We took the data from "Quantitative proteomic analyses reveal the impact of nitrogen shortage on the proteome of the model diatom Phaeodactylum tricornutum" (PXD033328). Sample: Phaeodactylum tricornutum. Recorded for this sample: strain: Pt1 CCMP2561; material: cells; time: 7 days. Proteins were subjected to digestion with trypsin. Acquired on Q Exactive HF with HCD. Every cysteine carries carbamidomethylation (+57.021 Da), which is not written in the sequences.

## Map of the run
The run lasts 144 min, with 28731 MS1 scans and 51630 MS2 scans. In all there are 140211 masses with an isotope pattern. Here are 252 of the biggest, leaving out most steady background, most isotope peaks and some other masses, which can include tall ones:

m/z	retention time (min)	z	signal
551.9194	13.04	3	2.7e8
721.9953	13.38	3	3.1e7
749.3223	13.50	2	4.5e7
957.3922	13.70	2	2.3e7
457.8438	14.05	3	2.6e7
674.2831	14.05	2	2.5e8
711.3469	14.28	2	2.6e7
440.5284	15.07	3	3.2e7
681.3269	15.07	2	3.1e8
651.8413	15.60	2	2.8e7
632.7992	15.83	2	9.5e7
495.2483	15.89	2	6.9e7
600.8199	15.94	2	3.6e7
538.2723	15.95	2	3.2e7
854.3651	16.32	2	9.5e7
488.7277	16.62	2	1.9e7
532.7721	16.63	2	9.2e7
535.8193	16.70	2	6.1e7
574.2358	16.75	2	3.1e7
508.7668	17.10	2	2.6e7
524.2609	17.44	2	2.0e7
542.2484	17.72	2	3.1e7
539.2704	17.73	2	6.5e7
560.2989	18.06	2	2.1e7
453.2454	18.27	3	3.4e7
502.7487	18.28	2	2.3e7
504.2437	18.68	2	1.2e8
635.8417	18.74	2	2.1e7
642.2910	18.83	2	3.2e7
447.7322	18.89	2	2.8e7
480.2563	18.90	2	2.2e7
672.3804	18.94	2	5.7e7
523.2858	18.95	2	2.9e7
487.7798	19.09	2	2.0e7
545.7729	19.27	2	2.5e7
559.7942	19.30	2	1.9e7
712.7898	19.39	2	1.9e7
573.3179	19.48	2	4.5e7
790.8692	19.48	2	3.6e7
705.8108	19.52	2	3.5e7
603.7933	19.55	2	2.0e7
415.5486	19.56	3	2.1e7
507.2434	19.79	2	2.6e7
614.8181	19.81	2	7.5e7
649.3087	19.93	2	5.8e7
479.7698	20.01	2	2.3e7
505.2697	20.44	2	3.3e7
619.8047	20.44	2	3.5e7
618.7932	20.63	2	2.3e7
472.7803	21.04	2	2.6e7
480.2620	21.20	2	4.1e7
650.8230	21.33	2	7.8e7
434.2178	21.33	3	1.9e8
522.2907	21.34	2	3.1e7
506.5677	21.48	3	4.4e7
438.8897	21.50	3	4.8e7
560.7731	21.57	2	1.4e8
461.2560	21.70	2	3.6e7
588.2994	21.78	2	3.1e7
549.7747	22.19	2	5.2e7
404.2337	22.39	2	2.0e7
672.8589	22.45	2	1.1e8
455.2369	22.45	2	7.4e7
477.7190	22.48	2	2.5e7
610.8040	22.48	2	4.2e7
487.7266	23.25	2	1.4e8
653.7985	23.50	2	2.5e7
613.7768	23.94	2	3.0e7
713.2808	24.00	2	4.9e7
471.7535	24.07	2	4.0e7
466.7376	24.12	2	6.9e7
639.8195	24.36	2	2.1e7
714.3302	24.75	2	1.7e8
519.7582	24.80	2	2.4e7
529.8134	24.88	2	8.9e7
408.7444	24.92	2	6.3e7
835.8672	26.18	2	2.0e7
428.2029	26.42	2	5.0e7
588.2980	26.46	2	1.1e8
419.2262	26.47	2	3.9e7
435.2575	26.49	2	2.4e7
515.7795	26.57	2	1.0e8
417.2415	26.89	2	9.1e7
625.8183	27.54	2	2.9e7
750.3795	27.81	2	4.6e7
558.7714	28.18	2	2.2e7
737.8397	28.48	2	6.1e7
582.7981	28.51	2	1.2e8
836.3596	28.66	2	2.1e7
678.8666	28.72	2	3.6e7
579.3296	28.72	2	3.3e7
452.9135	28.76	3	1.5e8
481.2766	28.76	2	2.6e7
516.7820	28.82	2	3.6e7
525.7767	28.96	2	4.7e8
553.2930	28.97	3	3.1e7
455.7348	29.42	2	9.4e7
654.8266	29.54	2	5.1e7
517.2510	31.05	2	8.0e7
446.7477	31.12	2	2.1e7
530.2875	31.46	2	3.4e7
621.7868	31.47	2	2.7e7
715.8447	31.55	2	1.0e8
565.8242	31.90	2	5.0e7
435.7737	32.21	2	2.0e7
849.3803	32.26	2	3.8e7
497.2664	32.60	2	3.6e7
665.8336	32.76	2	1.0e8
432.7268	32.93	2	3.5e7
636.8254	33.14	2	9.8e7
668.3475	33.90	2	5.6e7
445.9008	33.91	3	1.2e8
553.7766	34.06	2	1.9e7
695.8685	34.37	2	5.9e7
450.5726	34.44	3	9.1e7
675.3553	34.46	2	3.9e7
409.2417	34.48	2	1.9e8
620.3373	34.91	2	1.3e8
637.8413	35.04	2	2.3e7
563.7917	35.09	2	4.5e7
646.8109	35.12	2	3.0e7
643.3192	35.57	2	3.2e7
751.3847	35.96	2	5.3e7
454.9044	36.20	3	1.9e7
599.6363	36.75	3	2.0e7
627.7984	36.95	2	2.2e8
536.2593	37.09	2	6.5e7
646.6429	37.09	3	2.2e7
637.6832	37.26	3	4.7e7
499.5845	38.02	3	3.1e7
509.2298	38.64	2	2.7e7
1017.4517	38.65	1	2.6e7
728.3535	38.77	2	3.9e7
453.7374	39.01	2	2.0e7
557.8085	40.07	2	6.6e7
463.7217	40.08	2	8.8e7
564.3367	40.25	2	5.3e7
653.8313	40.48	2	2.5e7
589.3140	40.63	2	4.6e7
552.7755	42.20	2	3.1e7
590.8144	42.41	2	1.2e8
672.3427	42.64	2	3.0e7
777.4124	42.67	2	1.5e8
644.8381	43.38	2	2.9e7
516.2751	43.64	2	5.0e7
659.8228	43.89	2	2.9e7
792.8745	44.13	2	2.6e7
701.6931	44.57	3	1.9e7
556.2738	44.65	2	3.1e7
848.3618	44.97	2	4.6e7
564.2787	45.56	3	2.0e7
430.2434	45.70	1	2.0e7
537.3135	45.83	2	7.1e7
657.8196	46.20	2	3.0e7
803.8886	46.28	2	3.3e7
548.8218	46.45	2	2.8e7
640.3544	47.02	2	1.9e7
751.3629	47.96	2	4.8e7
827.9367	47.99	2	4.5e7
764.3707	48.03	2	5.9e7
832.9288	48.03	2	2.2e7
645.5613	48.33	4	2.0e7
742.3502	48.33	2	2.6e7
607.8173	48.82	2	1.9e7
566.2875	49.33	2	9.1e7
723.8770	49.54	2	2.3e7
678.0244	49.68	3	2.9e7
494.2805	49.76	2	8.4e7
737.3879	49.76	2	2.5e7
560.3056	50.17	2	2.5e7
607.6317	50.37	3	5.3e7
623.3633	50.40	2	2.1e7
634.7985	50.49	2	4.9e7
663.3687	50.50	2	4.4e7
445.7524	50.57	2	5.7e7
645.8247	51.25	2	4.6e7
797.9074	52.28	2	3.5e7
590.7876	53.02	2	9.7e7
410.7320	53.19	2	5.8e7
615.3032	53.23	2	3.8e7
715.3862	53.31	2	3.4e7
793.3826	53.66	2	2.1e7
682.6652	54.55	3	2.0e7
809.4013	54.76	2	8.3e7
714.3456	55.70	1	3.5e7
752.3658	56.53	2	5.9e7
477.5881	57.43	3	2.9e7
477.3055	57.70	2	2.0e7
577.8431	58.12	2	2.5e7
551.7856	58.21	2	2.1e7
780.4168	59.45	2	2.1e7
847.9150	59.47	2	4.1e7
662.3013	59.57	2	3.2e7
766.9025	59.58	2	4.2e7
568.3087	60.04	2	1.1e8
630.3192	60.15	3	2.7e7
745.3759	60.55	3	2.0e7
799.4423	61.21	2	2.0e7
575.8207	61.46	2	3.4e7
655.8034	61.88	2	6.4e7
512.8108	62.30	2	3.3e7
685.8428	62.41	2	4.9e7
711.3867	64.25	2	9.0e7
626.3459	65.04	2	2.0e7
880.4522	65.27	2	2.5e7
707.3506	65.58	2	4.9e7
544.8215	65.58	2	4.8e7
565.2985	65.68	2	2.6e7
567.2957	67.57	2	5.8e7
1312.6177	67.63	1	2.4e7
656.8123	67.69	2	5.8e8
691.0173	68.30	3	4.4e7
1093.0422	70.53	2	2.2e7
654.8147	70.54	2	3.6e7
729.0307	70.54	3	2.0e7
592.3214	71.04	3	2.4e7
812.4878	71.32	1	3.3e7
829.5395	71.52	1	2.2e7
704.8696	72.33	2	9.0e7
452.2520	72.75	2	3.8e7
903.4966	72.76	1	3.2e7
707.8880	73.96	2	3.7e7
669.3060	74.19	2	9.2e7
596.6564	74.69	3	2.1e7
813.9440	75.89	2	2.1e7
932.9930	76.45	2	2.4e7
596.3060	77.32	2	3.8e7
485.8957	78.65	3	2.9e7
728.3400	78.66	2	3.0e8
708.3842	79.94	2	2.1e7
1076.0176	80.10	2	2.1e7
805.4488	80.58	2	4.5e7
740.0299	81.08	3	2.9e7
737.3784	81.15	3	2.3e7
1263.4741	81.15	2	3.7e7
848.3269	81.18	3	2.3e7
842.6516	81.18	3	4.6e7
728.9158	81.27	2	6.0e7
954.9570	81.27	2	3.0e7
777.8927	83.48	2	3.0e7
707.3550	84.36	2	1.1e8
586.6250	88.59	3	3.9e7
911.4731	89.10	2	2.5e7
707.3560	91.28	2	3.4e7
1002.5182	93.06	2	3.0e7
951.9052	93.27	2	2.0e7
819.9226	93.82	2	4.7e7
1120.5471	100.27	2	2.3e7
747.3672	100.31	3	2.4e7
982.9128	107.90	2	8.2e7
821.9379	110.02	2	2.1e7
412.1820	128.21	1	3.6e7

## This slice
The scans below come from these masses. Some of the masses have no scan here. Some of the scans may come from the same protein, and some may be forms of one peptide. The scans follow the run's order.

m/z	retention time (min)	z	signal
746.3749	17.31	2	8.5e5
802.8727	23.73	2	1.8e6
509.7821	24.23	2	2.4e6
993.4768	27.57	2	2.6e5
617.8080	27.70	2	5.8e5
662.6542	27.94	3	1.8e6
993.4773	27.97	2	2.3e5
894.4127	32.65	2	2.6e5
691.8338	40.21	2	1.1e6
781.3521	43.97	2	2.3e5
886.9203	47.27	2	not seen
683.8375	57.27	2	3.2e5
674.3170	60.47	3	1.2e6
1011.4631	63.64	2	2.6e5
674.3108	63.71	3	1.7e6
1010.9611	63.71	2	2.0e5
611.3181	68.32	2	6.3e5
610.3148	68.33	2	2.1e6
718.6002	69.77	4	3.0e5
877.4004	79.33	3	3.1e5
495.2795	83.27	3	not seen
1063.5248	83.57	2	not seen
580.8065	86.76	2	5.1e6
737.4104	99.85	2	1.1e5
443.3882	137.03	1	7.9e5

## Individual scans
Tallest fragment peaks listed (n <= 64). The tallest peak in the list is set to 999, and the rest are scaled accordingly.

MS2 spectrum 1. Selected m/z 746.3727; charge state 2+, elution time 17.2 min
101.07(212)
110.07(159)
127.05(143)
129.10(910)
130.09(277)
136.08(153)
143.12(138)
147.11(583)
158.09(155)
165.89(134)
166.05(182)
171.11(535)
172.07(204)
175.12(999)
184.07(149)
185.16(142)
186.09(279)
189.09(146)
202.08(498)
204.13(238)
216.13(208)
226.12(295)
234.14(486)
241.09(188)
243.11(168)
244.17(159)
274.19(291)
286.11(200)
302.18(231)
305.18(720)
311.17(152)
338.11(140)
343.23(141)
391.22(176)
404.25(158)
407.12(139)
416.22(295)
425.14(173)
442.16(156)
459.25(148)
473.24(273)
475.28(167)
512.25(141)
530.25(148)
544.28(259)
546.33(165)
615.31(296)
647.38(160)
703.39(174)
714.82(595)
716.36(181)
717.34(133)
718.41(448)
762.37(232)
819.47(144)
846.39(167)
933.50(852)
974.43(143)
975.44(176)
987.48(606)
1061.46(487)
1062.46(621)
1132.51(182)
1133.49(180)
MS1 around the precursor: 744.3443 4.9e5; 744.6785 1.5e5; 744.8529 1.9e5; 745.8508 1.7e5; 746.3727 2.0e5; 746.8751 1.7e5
Putative IDs:
- GGGNSSVNTATAAVASK: high
Protein: CCT domain-containing protein (PTTT1_LOCUS45202, A0A8J9X670)
Interpreted peaks: [(129.10, "y1-H2O"), (933.50, "y10"), (305.18, "y3"), (147.11, "y1"), (234.14, "y2"), (718.41, "y8"), (130.09, "y1-NH3"), (216.13, "y2-H2O"), (172.07, "b3"), (286.11, "b4"), (475.28, "y5"), (546.33, "y6"), (647.38, "y7"), (404.25, "y4")]

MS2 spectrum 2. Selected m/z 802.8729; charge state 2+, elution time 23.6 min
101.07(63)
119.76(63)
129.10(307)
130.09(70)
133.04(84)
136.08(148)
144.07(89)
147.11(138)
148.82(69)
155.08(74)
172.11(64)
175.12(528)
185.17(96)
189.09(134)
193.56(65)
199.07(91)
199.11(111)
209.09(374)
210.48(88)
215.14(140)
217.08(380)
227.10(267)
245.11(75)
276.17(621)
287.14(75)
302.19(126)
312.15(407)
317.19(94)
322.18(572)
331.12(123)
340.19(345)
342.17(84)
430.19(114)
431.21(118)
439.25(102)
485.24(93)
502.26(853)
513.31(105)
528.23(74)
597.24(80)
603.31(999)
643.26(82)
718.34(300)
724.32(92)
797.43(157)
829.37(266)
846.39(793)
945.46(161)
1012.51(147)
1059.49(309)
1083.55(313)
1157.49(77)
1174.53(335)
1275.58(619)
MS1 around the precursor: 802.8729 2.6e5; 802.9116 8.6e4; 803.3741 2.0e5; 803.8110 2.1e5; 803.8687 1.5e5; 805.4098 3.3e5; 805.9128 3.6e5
Putative IDs:
- DTITDNVQDTPETR: high
Protein: Uncharacterized protein (PTTT1_LOCUS52116, A0A8J9TZC9)
Interpreted peaks: [(603.31, "y5"), (502.26, "y4"), (846.39, "y7"), (276.17, "y2"), (1275.58, "y11"), (175.12, "y1"), (312.15, "b3-H2O"), (217.08, "b2"), (209.09, "int. PE-H2O"), (1174.53, "y10"), (1059.49, "y9"), (718.34, "y6"), (227.10, "int. PE"), (829.37, "y7-NH3"), (945.46, "y8"), (215.14, "int. TI"), (189.09, "a2"), (331.12, "int. TDN"), (431.21, "b4"), (199.11, "int. TP"), (485.24, "y4-NH3"), (199.07, "b2-H2O"), (643.26, "b6-NH3"), (1157.49, "y10-NH3"), (528.23, "b5-H2O"), (101.07, "immonium Q")]

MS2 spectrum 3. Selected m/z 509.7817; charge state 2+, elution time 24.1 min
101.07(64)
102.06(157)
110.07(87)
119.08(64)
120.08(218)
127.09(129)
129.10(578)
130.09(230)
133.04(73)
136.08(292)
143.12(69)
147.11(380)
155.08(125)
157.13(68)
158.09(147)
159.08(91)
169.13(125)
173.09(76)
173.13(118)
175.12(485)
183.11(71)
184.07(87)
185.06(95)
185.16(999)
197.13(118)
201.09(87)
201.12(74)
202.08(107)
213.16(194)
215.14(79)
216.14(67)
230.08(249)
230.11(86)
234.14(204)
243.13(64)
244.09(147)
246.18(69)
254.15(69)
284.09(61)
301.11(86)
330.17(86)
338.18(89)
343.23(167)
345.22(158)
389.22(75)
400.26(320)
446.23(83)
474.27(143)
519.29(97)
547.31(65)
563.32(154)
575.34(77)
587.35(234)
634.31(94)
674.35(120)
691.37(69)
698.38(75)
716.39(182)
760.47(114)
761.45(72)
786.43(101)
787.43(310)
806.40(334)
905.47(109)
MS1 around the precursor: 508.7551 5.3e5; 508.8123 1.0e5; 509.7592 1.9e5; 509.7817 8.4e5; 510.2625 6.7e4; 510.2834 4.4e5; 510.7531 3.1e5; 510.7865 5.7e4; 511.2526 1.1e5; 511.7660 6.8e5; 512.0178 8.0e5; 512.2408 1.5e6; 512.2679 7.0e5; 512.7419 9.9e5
Putative IDs:
- LVDQYGPVK: high
Protein: Uncharacterized protein (PTTT1_LOCUS52116, A0A8J9TZC9)
Interpreted peaks: [(185.16, "a2"), (129.10, "y1-H2O"), (147.11, "y1"), (806.40, "y7"), (400.26, "y4"), (136.08, "immonium Y"), (130.09, "y1-NH3"), (213.16, "b2"), (343.23, "y3"), (563.32, "y5"), (674.35, "y6-NH3"), (905.47, "y8"), (246.18, "y2"), (254.15, "int. GPV"), (691.37, "y6"), (101.07, "immonium Q")]
Probable co-eluting peptide: NDAELEGIR (2+, m/z 508.75): y1 175.12, b2 230.08, b3 301.11, y3 345.22, y4 474.27, y5 587.35, y6 716.39, y7 787.43

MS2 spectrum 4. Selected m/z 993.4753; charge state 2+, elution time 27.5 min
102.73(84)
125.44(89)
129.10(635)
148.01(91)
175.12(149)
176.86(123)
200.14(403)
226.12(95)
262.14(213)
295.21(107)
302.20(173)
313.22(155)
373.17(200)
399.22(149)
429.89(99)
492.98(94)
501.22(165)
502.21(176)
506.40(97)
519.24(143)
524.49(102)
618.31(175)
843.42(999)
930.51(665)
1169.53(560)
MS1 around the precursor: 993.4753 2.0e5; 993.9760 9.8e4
Putative IDs:
- AKLELM(ox)DPNDPQVQEDK: fairly high
Protein: Uncharacterized protein (PTTT1_LOCUS23748, A0A8J9S9J5)
Interpreted peaks: [(843.42, "y7"), (129.10, "y1-H2O"), (1169.53, "y10"), (200.14, "b2"), (262.14, "y2"), (373.17, "y3-H2O"), (502.21, "y4-NH3"), (618.31, "y5"), (501.22, "y4-H2O"), (313.22, "b3"), (519.24, "y4"), (295.21, "b3-H2O"), (226.12, "int. PQ")]

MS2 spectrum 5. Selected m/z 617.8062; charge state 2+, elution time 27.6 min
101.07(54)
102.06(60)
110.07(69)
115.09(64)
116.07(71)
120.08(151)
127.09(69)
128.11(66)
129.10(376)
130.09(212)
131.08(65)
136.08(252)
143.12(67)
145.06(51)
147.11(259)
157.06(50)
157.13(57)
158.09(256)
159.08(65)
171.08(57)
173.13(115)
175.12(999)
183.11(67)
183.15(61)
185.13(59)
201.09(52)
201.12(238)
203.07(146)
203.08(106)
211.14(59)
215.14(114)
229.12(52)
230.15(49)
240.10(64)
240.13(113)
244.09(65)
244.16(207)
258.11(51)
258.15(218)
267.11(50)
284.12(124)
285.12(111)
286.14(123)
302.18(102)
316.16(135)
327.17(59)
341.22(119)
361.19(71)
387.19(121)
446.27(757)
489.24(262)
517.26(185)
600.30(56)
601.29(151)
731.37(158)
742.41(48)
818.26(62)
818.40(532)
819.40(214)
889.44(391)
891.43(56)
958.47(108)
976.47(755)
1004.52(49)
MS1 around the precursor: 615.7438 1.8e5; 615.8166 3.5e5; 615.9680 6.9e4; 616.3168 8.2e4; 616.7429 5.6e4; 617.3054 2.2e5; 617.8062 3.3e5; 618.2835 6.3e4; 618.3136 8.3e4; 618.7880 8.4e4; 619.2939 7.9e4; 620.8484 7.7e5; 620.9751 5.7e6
Putative IDs:
- SGISASLEQADR picked at isotope +1: high
Protein: CCT domain-containing protein (PTTT1_LOCUS45202, A0A8J9X670)
Interpreted peaks: [(175.12, "y1"), (976.47, "y9"), (818.40, "y7"), (889.44, "y8"), (489.24, "y4"), (158.09, "y1-NH3"), (201.12, "int. IS"), (258.15, "b3"), (731.37, "y6"), (173.13, "int. IS-CO"), (240.13, "b3-H2O"), (958.47, "y9-H2O"), (361.19, "y3"), (183.11, "int. IS-H2O"), (159.08, "int. SA"), (131.08, "int. SA-CO"), (102.06, "immonium E"), (327.17, "b4-H2O"), (101.07, "immonium Q"), (145.06, "b2"), (230.15, "a3")]

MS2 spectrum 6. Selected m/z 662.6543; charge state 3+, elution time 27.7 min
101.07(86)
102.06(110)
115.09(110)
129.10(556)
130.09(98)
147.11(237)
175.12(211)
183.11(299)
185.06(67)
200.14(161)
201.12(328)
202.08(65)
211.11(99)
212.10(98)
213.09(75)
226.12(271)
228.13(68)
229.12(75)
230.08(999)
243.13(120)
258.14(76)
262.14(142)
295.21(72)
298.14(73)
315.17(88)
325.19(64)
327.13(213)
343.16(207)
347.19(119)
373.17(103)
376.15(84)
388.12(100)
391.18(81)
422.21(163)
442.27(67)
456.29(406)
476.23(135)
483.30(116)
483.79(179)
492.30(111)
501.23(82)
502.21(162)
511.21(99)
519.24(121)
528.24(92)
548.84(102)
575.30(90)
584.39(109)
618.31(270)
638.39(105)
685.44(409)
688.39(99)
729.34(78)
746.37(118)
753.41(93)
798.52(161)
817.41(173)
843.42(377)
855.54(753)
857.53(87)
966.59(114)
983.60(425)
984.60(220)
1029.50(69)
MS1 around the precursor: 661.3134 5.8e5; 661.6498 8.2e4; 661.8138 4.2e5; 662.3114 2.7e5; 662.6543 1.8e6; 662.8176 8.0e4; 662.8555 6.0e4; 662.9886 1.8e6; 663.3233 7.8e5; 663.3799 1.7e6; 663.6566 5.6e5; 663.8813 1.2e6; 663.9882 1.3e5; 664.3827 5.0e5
The same neutral mass as scan 4, in a different charge state and at about the same time. Shared peaks include scan 4's b2, y2, y4, y5 and y7.
Putative IDs:
- AKLELM(ox)DPNDPQVQEDK: high
Protein: Uncharacterized protein (PTTT1_LOCUS23748, A0A8J9S9J5)
Interpreted peaks: [(129.10, "y1-H2O"), (843.42, "y7"), (183.11, "b2-NH3"), (618.31, "y5"), (147.11, "y1"), (327.13, "int. DPN"), (817.41, "b7"), (422.21, "y7++"), (502.21, "y4-NH3"), (200.14, "b2"), (262.14, "y2"), (519.24, "y4"), (746.37, "y6"), (102.06, "immonium E"), (638.39, "b6-CH4SO"), (373.17, "y3-H2O"), (130.09, "y1-NH3"), (753.41, "b7-CH4SO"), (528.24, "y9-NH3++"), (101.07, "immonium Q"), (376.15, "int. LM(ox)D"), (501.23, "y4-H2O"), (391.18, "y3"), (729.34, "y6-NH3"), (295.21, "b3-H2O"), (442.27, "b4"), (325.19, "int. PQV")]

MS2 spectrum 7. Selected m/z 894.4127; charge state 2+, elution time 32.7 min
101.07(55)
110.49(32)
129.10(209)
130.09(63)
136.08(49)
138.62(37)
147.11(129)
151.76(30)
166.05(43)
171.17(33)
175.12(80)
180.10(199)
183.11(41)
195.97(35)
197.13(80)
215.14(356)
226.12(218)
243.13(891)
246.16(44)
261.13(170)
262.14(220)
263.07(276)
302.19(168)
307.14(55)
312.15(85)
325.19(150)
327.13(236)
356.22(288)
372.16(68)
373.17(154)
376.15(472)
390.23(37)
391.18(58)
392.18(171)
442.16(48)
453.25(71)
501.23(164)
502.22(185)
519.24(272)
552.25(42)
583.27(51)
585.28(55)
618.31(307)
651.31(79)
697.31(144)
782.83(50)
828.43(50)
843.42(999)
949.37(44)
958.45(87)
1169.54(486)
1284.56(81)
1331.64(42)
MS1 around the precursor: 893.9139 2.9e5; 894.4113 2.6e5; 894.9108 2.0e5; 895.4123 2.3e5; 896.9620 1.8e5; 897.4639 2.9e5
Putative IDs:
- LELM(ox)DPNDPQVQEDK picked at isotope +1: high
Protein: Uncharacterized protein (PTTT1_LOCUS23748, A0A8J9S9J5)
Interpreted peaks: [(843.42, "y7"), (243.13, "b2"), (1169.54, "y10"), (376.15, "int. LM(ox)D"), (215.14, "a2"), (618.31, "y5"), (356.22, "b3"), (263.07, "int. M(ox)D"), (519.24, "y4"), (327.13, "int. DPN"), (262.14, "y2"), (226.12, "int. PQ"), (129.10, "y1-H2O"), (502.22, "y4-NH3"), (261.13, "int. LM(ox)"), (501.23, "y4-H2O"), (373.17, "y3-H2O"), (325.19, "int. PQV"), (697.31, "int. PQVQED"), (147.11, "y1"), (958.45, "y8"), (1284.56, "y11"), (651.31, "int. PNDPQV"), (453.25, "int. PQVQ"), (130.09, "y1-NH3"), (391.18, "y3"), (101.07, "immonium Q"), (585.28, "y10++"), (442.16, "int. DPND")]

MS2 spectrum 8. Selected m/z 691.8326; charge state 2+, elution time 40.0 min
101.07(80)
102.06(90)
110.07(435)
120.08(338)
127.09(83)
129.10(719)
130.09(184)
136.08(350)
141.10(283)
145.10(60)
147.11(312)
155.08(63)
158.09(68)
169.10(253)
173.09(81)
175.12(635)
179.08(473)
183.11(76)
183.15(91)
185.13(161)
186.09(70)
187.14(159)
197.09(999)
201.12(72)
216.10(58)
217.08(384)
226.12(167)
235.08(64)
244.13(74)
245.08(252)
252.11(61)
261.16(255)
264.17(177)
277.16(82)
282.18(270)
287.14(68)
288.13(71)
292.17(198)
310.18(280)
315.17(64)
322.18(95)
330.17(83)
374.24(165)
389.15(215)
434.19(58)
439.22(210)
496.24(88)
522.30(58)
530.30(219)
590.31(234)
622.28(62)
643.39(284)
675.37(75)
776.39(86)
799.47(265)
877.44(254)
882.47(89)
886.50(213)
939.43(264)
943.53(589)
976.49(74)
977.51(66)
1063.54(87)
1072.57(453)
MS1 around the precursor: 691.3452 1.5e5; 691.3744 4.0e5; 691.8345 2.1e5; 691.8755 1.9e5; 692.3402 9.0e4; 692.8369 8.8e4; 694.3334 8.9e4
Putative IDs:
- ATM(ox)SVTWSELNK: high
Protein: Uncharacterized protein (PTTT1_LOCUS23748, A0A8J9S9J5)
Interpreted peaks: [(129.10, "y1-H2O"), (147.11, "y1"), (261.16, "y2"), (877.44, "y7"), (590.31, "y5"), (389.15, "b4-H2O"), (439.22, "y7++"), (130.09, "y1-NH3"), (374.24, "y3"), (102.06, "immonium E"), (1063.54, "y9"), (776.39, "y6"), (173.09, "b2"), (244.13, "y2-NH3"), (155.08, "b2-H2O"), (145.10, "a2")]

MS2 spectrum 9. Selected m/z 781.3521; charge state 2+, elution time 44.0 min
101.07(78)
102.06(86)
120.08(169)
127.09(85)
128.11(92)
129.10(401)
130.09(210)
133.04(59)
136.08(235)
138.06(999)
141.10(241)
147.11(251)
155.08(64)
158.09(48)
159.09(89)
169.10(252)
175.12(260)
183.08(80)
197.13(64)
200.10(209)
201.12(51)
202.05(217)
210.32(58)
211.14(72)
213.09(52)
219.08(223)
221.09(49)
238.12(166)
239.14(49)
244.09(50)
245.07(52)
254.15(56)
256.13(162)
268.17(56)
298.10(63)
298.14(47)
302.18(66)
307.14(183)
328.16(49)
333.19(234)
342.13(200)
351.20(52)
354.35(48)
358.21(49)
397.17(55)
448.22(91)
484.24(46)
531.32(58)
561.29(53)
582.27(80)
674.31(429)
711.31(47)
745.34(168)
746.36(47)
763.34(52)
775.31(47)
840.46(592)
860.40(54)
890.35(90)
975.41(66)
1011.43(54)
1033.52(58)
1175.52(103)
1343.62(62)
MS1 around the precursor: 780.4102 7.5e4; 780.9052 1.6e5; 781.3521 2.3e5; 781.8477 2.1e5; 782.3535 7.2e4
Putative IDs:
- AM(ox)PASIDDAPEDWK: fairly high
Protein: Uncharacterized protein (PTTT1_LOCUS52116, A0A8J9TZC9)
Interpreted peaks: [(674.31, "y5"), (129.10, "y1-H2O"), (147.11, "y1"), (333.19, "y2"), (219.08, "b2"), (130.09, "y1-NH3"), (342.13, "int. PED"), (745.34, "y6"), (238.12, "int. PAS-H2O"), (256.13, "int. PAS"), (1175.52, "y10"), (448.22, "y3"), (159.09, "immonium W"), (102.06, "immonium E"), (975.41, "y8"), (155.08, "b2-CH4SO"), (1343.62, "y12"), (298.14, "int. APE")]

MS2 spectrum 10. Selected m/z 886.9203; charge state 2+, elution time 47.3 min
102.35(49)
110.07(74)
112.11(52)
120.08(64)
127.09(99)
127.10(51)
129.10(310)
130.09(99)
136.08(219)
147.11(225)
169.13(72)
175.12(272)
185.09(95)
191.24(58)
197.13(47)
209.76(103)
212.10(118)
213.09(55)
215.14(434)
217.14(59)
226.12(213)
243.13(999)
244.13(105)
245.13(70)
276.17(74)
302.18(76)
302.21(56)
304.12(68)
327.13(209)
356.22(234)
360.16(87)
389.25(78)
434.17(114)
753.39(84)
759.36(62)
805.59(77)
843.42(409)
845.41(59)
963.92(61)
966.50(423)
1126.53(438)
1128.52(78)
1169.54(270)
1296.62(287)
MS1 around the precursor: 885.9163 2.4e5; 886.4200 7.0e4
Putative IDs:
- LELMDPNDPQVQEDK picked at isotope +2: medium
Protein: Uncharacterized protein (PTTT1_LOCUS23748, A0A8J9S9J5), if the peptide is right
Interpreted peaks: [(243.13, "b2"), (215.14, "a2"), (843.42, "y7"), (129.10, "y1-H2O"), (1169.54, "y10"), (356.22, "b3"), (147.11, "y1"), (327.13, "int. DPN"), (130.09, "y1-NH3"), (360.16, "int. LMD")]

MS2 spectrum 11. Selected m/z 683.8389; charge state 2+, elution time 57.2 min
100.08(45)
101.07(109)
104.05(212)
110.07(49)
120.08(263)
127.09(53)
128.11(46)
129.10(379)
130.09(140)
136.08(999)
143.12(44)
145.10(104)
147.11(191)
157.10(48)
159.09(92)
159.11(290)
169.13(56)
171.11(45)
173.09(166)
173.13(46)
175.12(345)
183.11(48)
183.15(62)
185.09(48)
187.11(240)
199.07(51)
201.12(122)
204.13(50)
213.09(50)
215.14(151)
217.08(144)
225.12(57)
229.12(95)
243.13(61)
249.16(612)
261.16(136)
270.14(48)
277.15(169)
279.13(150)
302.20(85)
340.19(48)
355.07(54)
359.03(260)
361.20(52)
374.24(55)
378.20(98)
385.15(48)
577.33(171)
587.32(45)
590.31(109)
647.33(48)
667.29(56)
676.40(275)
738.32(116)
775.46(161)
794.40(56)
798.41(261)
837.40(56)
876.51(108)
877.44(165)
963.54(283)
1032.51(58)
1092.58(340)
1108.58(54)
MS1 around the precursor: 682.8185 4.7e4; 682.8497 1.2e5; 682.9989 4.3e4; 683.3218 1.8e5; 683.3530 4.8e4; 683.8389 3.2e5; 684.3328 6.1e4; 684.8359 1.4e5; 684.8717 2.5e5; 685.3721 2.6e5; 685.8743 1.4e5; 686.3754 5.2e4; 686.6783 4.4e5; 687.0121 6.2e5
Relative to scan 8, the neutral mass is about 15.99 Da lighter. Recurring here: that scan's b2, y1, y2, y3, y5 and y7.
Putative IDs:
- ATMSVTWSELNK: high
Protein: Uncharacterized protein (PTTT1_LOCUS23748, A0A8J9S9J5)
Interpreted peaks: [(129.10, "y1-H2O"), (104.05, "immonium M"), (147.11, "y1"), (173.09, "b2"), (877.44, "y7"), (130.09, "y1-NH3"), (261.16, "y2"), (590.31, "y5"), (145.10, "a2"), (159.09, "immonium W"), (374.24, "y3")]

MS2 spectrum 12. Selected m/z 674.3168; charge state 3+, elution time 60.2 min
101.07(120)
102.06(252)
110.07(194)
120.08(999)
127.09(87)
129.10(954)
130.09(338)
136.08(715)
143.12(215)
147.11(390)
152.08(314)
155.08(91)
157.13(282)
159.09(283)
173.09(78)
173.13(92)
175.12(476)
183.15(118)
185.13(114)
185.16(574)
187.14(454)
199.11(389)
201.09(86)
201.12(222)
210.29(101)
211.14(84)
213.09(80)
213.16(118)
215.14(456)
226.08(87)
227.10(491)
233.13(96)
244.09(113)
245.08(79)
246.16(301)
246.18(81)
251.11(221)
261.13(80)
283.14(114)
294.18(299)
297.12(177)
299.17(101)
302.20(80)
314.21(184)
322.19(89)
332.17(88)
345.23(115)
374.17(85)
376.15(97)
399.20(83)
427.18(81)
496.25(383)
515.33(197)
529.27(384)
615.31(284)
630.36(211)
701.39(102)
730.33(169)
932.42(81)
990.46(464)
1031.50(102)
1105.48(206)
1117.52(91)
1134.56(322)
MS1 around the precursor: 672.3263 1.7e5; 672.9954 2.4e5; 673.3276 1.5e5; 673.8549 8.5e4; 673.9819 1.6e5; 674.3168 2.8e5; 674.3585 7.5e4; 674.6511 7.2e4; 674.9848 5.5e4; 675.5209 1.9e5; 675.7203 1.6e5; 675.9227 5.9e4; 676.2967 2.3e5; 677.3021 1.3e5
Putative IDs:
- IPEFENGKDPYDTGYFK picked at isotope +1: fairly high
Protein: Uncharacterized protein (PTTT1_LOCUS23748, A0A8J9S9J5)
Interpreted peaks: [(120.08, "immonium F"), (129.10, "y1-H2O"), (136.08, "immonium Y"), (990.46, "y8"), (147.11, "y1"), (130.09, "y1-NH3"), (294.18, "y2"), (615.31, "y5"), (102.06, "immonium E"), (1105.48, "y9"), (183.15, "a2"), (376.15, "int. DPY"), (374.17, "int. PEF"), (211.14, "b2")]

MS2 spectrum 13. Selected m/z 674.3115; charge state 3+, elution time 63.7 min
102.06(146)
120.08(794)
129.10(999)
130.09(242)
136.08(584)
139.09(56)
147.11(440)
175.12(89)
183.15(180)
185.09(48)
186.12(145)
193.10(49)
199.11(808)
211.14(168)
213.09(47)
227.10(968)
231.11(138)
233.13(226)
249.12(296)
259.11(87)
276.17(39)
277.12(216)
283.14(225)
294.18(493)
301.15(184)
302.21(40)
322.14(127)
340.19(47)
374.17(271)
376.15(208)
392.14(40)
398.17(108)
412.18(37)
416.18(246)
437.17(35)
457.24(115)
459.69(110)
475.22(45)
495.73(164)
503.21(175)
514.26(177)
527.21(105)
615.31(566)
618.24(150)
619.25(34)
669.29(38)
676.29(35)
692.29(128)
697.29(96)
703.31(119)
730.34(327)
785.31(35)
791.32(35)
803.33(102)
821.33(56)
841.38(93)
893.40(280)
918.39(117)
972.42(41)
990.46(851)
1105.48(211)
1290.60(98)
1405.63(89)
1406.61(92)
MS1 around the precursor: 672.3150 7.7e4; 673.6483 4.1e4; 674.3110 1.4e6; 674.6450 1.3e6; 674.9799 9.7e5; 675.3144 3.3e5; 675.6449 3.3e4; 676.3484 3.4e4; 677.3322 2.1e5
Putative IDs:
- IPEFEN(deam)GKDPYDTGYFK: high
Protein: Uncharacterized protein (PTTT1_LOCUS23748, A0A8J9S9J5)
Interpreted peaks: [(129.10, "y1-H2O"), (227.10, "int. PE"), (990.46, "y8"), (199.11, "int. PE-CO"), (120.08, "immonium F"), (136.08, "immonium Y"), (615.31, "y5"), (294.18, "y2"), (147.11, "y1"), (730.34, "y6"), (249.12, "y4-NH3++"), (893.40, "y7"), (374.17, "int. PEF"), (416.18, "int. N(deam)GKD"), (130.09, "y1-NH3"), (277.12, "int. EF"), (1105.48, "y9"), (376.15, "int. DPY"), (301.15, "int. N(deam)GK"), (183.15, "a2"), (514.26, "y4"), (211.14, "b2"), (495.73, "y8++"), (618.24, "int. PEFEN(deam)"), (102.06, "immonium E"), (186.12, "int. GK"), (322.14, "int. TGY"), (703.31, "y12++"), (457.24, "y3"), (1290.60, "y11"), (697.29, "int. PYDTGY"), (841.38, "y14++"), (1406.61, "b12"), (1405.63, "y12"), (259.11, "int. EF-H2O"), (185.09, "int. DP-CO"), (340.19, "b3"), (213.09, "int. DP"), (392.14, "int. FEN(deam)"), (276.17, "y2-H2O"), (437.17, "int. YDTG")]

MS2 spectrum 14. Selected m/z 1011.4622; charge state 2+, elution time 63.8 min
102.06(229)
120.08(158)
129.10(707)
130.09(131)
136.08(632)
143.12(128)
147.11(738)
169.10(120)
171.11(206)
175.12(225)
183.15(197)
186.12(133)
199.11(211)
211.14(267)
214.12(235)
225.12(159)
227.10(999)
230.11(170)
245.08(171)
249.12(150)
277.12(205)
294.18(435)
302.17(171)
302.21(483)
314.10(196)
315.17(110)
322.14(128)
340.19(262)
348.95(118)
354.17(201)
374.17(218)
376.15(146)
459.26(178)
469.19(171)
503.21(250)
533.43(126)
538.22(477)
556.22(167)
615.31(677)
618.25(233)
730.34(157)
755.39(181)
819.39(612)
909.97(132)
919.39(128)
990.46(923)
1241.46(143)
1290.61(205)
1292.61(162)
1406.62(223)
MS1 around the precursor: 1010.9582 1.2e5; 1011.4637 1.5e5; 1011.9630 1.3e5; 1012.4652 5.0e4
Putative IDs:
- IPEFEN(deam)GKDPYDTGYFK picked at isotope +1: fairly high
Protein: Uncharacterized protein (PTTT1_LOCUS23748, A0A8J9S9J5)
Interpreted peaks: [(990.46, "y8"), (147.11, "y1"), (129.10, "y1-H2O"), (615.31, "y5"), (136.08, "immonium Y"), (294.18, "y2"), (211.14, "b2"), (340.19, "b3"), (503.21, "int. PEFE"), (618.25, "int. PEFEN(deam)"), (102.06, "immonium E"), (1406.62, "b12"), (374.17, "int. PEF"), (1290.61, "y11"), (183.15, "a2"), (120.08, "immonium F"), (730.34, "y6"), (376.15, "int. DPY"), (130.09, "y1-NH3"), (322.14, "int. TGY")]

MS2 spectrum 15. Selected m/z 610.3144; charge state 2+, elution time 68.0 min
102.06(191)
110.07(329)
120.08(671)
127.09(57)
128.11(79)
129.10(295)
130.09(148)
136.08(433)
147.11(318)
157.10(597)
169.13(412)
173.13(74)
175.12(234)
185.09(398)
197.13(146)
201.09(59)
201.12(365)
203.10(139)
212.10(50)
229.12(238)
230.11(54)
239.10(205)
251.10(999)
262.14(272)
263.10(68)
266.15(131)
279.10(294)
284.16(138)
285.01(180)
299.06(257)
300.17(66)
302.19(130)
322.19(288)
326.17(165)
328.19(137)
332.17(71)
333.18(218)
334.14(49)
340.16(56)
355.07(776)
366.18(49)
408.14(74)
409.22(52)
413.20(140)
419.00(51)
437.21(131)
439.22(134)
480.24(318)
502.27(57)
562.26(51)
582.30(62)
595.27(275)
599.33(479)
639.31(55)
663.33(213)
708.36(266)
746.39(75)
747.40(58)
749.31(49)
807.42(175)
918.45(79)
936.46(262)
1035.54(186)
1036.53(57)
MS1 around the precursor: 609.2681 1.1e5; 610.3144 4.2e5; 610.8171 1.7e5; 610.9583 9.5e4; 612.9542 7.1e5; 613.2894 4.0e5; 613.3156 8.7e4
Putative IDs:
- SPVEVLDFADK: high
Protein: Uncharacterized protein (PTTT1_LOCUS52116, A0A8J9TZC9)
Interpreted peaks: [(120.08, "immonium F"), (157.10, "a2"), (185.09, "b2"), (480.24, "y4"), (147.11, "y1"), (129.10, "y1-H2O"), (595.27, "y5"), (262.14, "y2"), (708.36, "y6"), (936.46, "y8"), (333.18, "y3"), (102.06, "immonium E"), (1035.54, "y9"), (807.42, "y7"), (326.17, "int. PVE"), (130.09, "y1-NH3"), (413.20, "b4"), (284.16, "b3"), (328.19, "int. VEV"), (266.15, "b3-H2O"), (918.45, "y8-H2O"), (334.14, "int. DFA")]

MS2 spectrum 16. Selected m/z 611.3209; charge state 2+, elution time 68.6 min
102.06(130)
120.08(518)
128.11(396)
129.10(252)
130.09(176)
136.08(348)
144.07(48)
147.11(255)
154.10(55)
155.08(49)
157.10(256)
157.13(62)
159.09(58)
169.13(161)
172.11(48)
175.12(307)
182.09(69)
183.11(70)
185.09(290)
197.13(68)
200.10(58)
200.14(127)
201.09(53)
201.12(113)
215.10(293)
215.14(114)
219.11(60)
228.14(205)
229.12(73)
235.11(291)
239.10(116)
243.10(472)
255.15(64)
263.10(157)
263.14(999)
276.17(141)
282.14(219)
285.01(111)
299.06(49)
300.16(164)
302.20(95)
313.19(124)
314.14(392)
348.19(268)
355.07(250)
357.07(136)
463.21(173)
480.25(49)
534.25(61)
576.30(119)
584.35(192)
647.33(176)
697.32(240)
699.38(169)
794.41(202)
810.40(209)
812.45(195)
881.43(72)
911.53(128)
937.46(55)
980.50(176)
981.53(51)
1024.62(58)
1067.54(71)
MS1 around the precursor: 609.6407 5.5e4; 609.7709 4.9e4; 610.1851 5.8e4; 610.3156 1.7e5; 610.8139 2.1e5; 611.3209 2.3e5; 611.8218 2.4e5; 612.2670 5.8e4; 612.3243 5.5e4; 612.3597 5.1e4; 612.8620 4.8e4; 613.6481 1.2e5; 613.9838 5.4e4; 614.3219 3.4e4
Putative IDs:
- SPVEVLDFADK picked at isotope +2: very low
Protein: Uncharacterized protein (PTTT1_LOCUS52116, A0A8J9TZC9), if the peptide is right
Interpreted peaks: [(120.08, "immonium F"), (185.09, "b2"), (157.10, "a2"), (147.11, "y1"), (129.10, "y1-H2O"), (130.09, "y1-NH3"), (463.21, "y4-NH3"), (102.06, "immonium E"), (480.25, "y4")]

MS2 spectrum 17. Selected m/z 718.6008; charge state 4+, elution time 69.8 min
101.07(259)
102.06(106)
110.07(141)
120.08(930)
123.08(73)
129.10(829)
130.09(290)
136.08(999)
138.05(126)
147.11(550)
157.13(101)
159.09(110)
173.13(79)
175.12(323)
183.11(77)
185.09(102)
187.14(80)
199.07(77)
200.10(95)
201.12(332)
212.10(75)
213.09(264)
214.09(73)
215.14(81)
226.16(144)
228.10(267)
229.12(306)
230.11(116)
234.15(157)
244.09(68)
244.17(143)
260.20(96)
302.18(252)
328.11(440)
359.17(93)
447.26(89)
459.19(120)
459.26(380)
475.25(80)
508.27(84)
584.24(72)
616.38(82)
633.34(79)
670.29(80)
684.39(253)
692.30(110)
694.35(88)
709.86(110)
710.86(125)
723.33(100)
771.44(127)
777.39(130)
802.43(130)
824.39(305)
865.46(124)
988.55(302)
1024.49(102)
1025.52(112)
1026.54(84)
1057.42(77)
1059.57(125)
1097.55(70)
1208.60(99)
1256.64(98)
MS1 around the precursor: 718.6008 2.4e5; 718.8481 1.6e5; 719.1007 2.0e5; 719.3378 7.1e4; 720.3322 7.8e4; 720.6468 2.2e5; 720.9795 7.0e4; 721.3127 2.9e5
Putative IDs:
- IKDTM(ox)LFM(ox)PDDIYDLEQSPKPSQK: fairly high
Protein: Uncharacterized protein (PTTT1_LOCUS23748, A0A8J9S9J5)
Interpreted peaks: [(136.08, "immonium Y"), (120.08, "immonium F"), (129.10, "y1-H2O"), (147.11, "y1"), (328.11, "int. PDD"), (459.26, "y4"), (130.09, "y1-NH3"), (101.07, "immonium Q"), (684.39, "y6"), (771.44, "y7"), (865.46, "b7"), (102.06, "immonium E"), (1256.64, "y11"), (670.29, "b11++")]

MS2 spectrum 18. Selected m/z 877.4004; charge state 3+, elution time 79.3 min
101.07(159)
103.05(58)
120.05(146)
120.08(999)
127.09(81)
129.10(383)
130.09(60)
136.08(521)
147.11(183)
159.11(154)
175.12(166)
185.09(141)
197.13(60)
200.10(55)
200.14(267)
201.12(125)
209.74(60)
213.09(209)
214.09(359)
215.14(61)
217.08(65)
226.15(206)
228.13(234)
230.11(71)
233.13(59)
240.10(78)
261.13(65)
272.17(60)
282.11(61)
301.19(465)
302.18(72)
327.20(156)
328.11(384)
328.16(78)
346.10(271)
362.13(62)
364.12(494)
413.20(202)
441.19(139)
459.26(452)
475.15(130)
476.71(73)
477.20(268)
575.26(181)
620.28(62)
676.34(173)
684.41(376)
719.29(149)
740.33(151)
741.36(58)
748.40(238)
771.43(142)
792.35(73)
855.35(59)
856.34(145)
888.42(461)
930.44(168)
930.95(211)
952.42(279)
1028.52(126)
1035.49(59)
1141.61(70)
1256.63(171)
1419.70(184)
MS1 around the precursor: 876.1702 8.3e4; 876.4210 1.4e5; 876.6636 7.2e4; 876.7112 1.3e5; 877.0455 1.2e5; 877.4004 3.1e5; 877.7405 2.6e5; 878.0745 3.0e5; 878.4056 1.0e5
Compared with scan 17, this peptide measures about 241.19 Da lighter. The peaks in common include scan 17's y1, y4, y6, y7 and y11.
Putative IDs:
- DTM(ox)LFM(ox)PDDIYDLEQSPKPSQK: high
Protein: Uncharacterized protein (PTTT1_LOCUS23748, A0A8J9S9J5)
Interpreted peaks: [(120.08, "immonium F"), (136.08, "immonium Y"), (364.12, "b3"), (459.26, "y4"), (328.11, "int. PDD"), (129.10, "y1-H2O"), (684.41, "y6"), (346.10, "b3-H2O"), (477.20, "b4"), (930.95, "y16++ 13C"), (413.20, "b4-CH4SO"), (1419.70, "y12"), (147.11, "y1"), (1256.63, "y11"), (930.44, "y16++"), (101.07, "immonium Q"), (719.29, "int. PDDIYD"), (771.43, "y7"), (475.15, "int. M(ox)PDD"), (1028.52, "y9"), (1141.61, "y10"), (217.08, "b2"), (130.09, "y1-NH3")]

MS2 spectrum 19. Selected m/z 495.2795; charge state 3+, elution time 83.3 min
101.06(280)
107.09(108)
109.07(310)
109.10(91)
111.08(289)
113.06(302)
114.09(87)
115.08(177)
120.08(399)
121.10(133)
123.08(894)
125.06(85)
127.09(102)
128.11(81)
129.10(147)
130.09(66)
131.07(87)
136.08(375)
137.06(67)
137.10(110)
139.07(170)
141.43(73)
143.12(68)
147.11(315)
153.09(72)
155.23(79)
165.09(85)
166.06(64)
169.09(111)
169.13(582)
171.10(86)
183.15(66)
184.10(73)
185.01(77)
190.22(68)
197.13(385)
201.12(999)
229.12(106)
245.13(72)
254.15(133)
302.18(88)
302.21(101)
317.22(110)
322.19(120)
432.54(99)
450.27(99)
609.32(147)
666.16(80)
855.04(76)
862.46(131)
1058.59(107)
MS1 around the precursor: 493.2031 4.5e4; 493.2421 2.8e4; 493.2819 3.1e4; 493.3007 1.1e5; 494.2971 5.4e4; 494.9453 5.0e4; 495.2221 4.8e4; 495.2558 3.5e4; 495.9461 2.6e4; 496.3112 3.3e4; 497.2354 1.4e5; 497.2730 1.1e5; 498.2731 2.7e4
Putative IDs:
- DLPVPVGPVYEGLK picked at isotope +1: fairly high
Protein: Uncharacterized protein (PTTT1_LOCUS23748, A0A8J9S9J5)
Interpreted peaks: [(201.12, "a2"), (136.08, "immonium Y"), (147.11, "y1"), (129.10, "y1-H2O"), (609.32, "y5"), (254.15, "int. PVG"), (862.46, "y8"), (317.22, "y3"), (1058.59, "y10"), (229.12, "b2"), (450.27, "int. PVPVG"), (130.09, "y1-NH3")]

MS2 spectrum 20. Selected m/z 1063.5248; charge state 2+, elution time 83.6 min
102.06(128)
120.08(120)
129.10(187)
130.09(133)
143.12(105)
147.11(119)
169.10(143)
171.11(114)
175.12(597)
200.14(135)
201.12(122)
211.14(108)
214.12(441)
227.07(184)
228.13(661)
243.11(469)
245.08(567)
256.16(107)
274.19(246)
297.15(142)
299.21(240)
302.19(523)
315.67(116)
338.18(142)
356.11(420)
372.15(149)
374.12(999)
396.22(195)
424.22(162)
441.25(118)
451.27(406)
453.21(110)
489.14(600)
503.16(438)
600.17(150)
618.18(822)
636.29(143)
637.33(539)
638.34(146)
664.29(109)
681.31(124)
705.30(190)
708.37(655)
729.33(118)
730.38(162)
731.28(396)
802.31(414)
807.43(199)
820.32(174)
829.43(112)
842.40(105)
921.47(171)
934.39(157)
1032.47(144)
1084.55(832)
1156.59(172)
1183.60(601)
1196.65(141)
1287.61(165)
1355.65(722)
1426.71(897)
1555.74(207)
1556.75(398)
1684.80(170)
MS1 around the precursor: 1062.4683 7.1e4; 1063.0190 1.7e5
Putative IDs: unassigned

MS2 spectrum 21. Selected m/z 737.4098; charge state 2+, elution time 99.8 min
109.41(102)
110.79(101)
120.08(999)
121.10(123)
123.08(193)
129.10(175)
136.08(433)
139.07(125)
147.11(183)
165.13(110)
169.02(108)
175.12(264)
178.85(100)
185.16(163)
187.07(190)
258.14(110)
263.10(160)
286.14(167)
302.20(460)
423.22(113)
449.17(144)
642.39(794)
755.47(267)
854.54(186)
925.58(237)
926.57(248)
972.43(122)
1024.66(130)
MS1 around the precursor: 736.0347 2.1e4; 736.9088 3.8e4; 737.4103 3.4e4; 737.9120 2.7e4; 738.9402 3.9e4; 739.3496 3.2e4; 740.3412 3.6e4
Putative IDs:
- ADFDVAVLGPIISR picked at isotope +1: high
Protein: Uncharacterized protein (PTTT1_LOCUS52116, A0A8J9TZC9)
Interpreted peaks: [(120.08, "immonium F"), (642.39, "y6"), (755.47, "y7"), (175.12, "y1"), (925.58, "y9"), (187.07, "b2"), (854.54, "y8"), (286.14, "int. DVA"), (263.10, "int. DF"), (449.17, "b4"), (1024.66, "y10")]

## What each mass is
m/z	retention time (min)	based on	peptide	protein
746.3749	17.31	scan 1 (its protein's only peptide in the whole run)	GGGNSSVNTATAAVASK	CCT domain-containing protein (A0A8J9X670) (rests on one peptide)
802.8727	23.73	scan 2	DTITDNVQDTPETR	Uncharacterized protein (A0A8J9TZC9)
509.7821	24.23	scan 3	LVDQYGPVK	Uncharacterized protein (A0A8J9TZC9)
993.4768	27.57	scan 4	AKLELM(ox)DPNDPQVQEDK	Uncharacterized protein (A0A8J9S9J5)
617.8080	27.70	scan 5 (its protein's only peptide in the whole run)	SGISASLEQADR picked at isotope +1	CCT domain-containing protein (A0A8J9X670) (rests on one peptide)
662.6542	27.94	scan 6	AKLELM(ox)DPNDPQVQEDK	Uncharacterized protein (A0A8J9S9J5)
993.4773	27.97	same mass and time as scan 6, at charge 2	AKLELM(ox)DPNDPQVQEDK	Uncharacterized protein (A0A8J9S9J5)
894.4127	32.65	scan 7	LELM(ox)DPNDPQVQEDK picked at isotope +1	Uncharacterized protein (A0A8J9S9J5)
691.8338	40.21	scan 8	ATM(ox)SVTWSELNK	Uncharacterized protein (A0A8J9S9J5)
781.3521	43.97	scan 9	AM(ox)PASIDDAPEDWK	Uncharacterized protein (A0A8J9TZC9)
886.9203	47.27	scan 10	LELMDPNDPQVQEDK picked at isotope +2 (uncertain)	Uncharacterized protein (A0A8J9S9J5), if the peptide is right
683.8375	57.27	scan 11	ATMSVTWSELNK	Uncharacterized protein (A0A8J9S9J5)
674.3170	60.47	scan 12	IPEFENGKDPYDTGYFK picked at isotope +1	Uncharacterized protein (A0A8J9S9J5)
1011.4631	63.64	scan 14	IPEFEN(deam)GKDPYDTGYFK picked at isotope +1	Uncharacterized protein (A0A8J9S9J5)
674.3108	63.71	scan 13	IPEFEN(deam)GKDPYDTGYFK	Uncharacterized protein (A0A8J9S9J5)
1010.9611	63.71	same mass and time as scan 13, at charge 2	IPEFEN(deam)GKDPYDTGYFK	Uncharacterized protein (A0A8J9S9J5)
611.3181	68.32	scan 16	SPVEVLDFADK picked at isotope +2 (only a guess)	Uncharacterized protein (A0A8J9TZC9), if the peptide is right
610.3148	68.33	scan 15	SPVEVLDFADK	Uncharacterized protein (A0A8J9TZC9)
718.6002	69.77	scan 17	IKDTM(ox)LFM(ox)PDDIYDLEQSPKPSQK	Uncharacterized protein (A0A8J9S9J5)
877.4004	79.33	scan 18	DTM(ox)LFM(ox)PDDIYDLEQSPKPSQK	Uncharacterized protein (A0A8J9S9J5)
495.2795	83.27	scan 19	DLPVPVGPVYEGLK picked at isotope +1	Uncharacterized protein (A0A8J9S9J5)
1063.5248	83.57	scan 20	not assigned	-
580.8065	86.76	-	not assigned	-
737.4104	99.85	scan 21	ADFDVAVLGPIISR picked at isotope +1	Uncharacterized protein (A0A8J9TZC9)
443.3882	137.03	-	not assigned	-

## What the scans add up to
- Scans 1 and 5: 2 peptides of CCT domain-containing protein (PTTT1_LOCUS45202, A0A8J9X670). These scans cover residues 395-411 and 459-470 of its 614 residues.
- Scans 2, 3, 9, 15 and 21: 5 peptides of Uncharacterized protein (PTTT1_LOCUS52116, A0A8J9TZC9). These scans cover residues 154-162, 216-243, 290-303 and 383-393 of its 493 residues. Scan 16 may belong here too.
- Scans 4, 6, 7, 8, 11, 12, 13, 14, 17, 18 and 19: 7 peptides of Uncharacterized protein (PTTT1_LOCUS23748, A0A8J9S9J5). These scans cover residues 81-104, 131-147, 167-183, 214-225 and 255-268 of its 278 residues. Scan 10 may belong here too.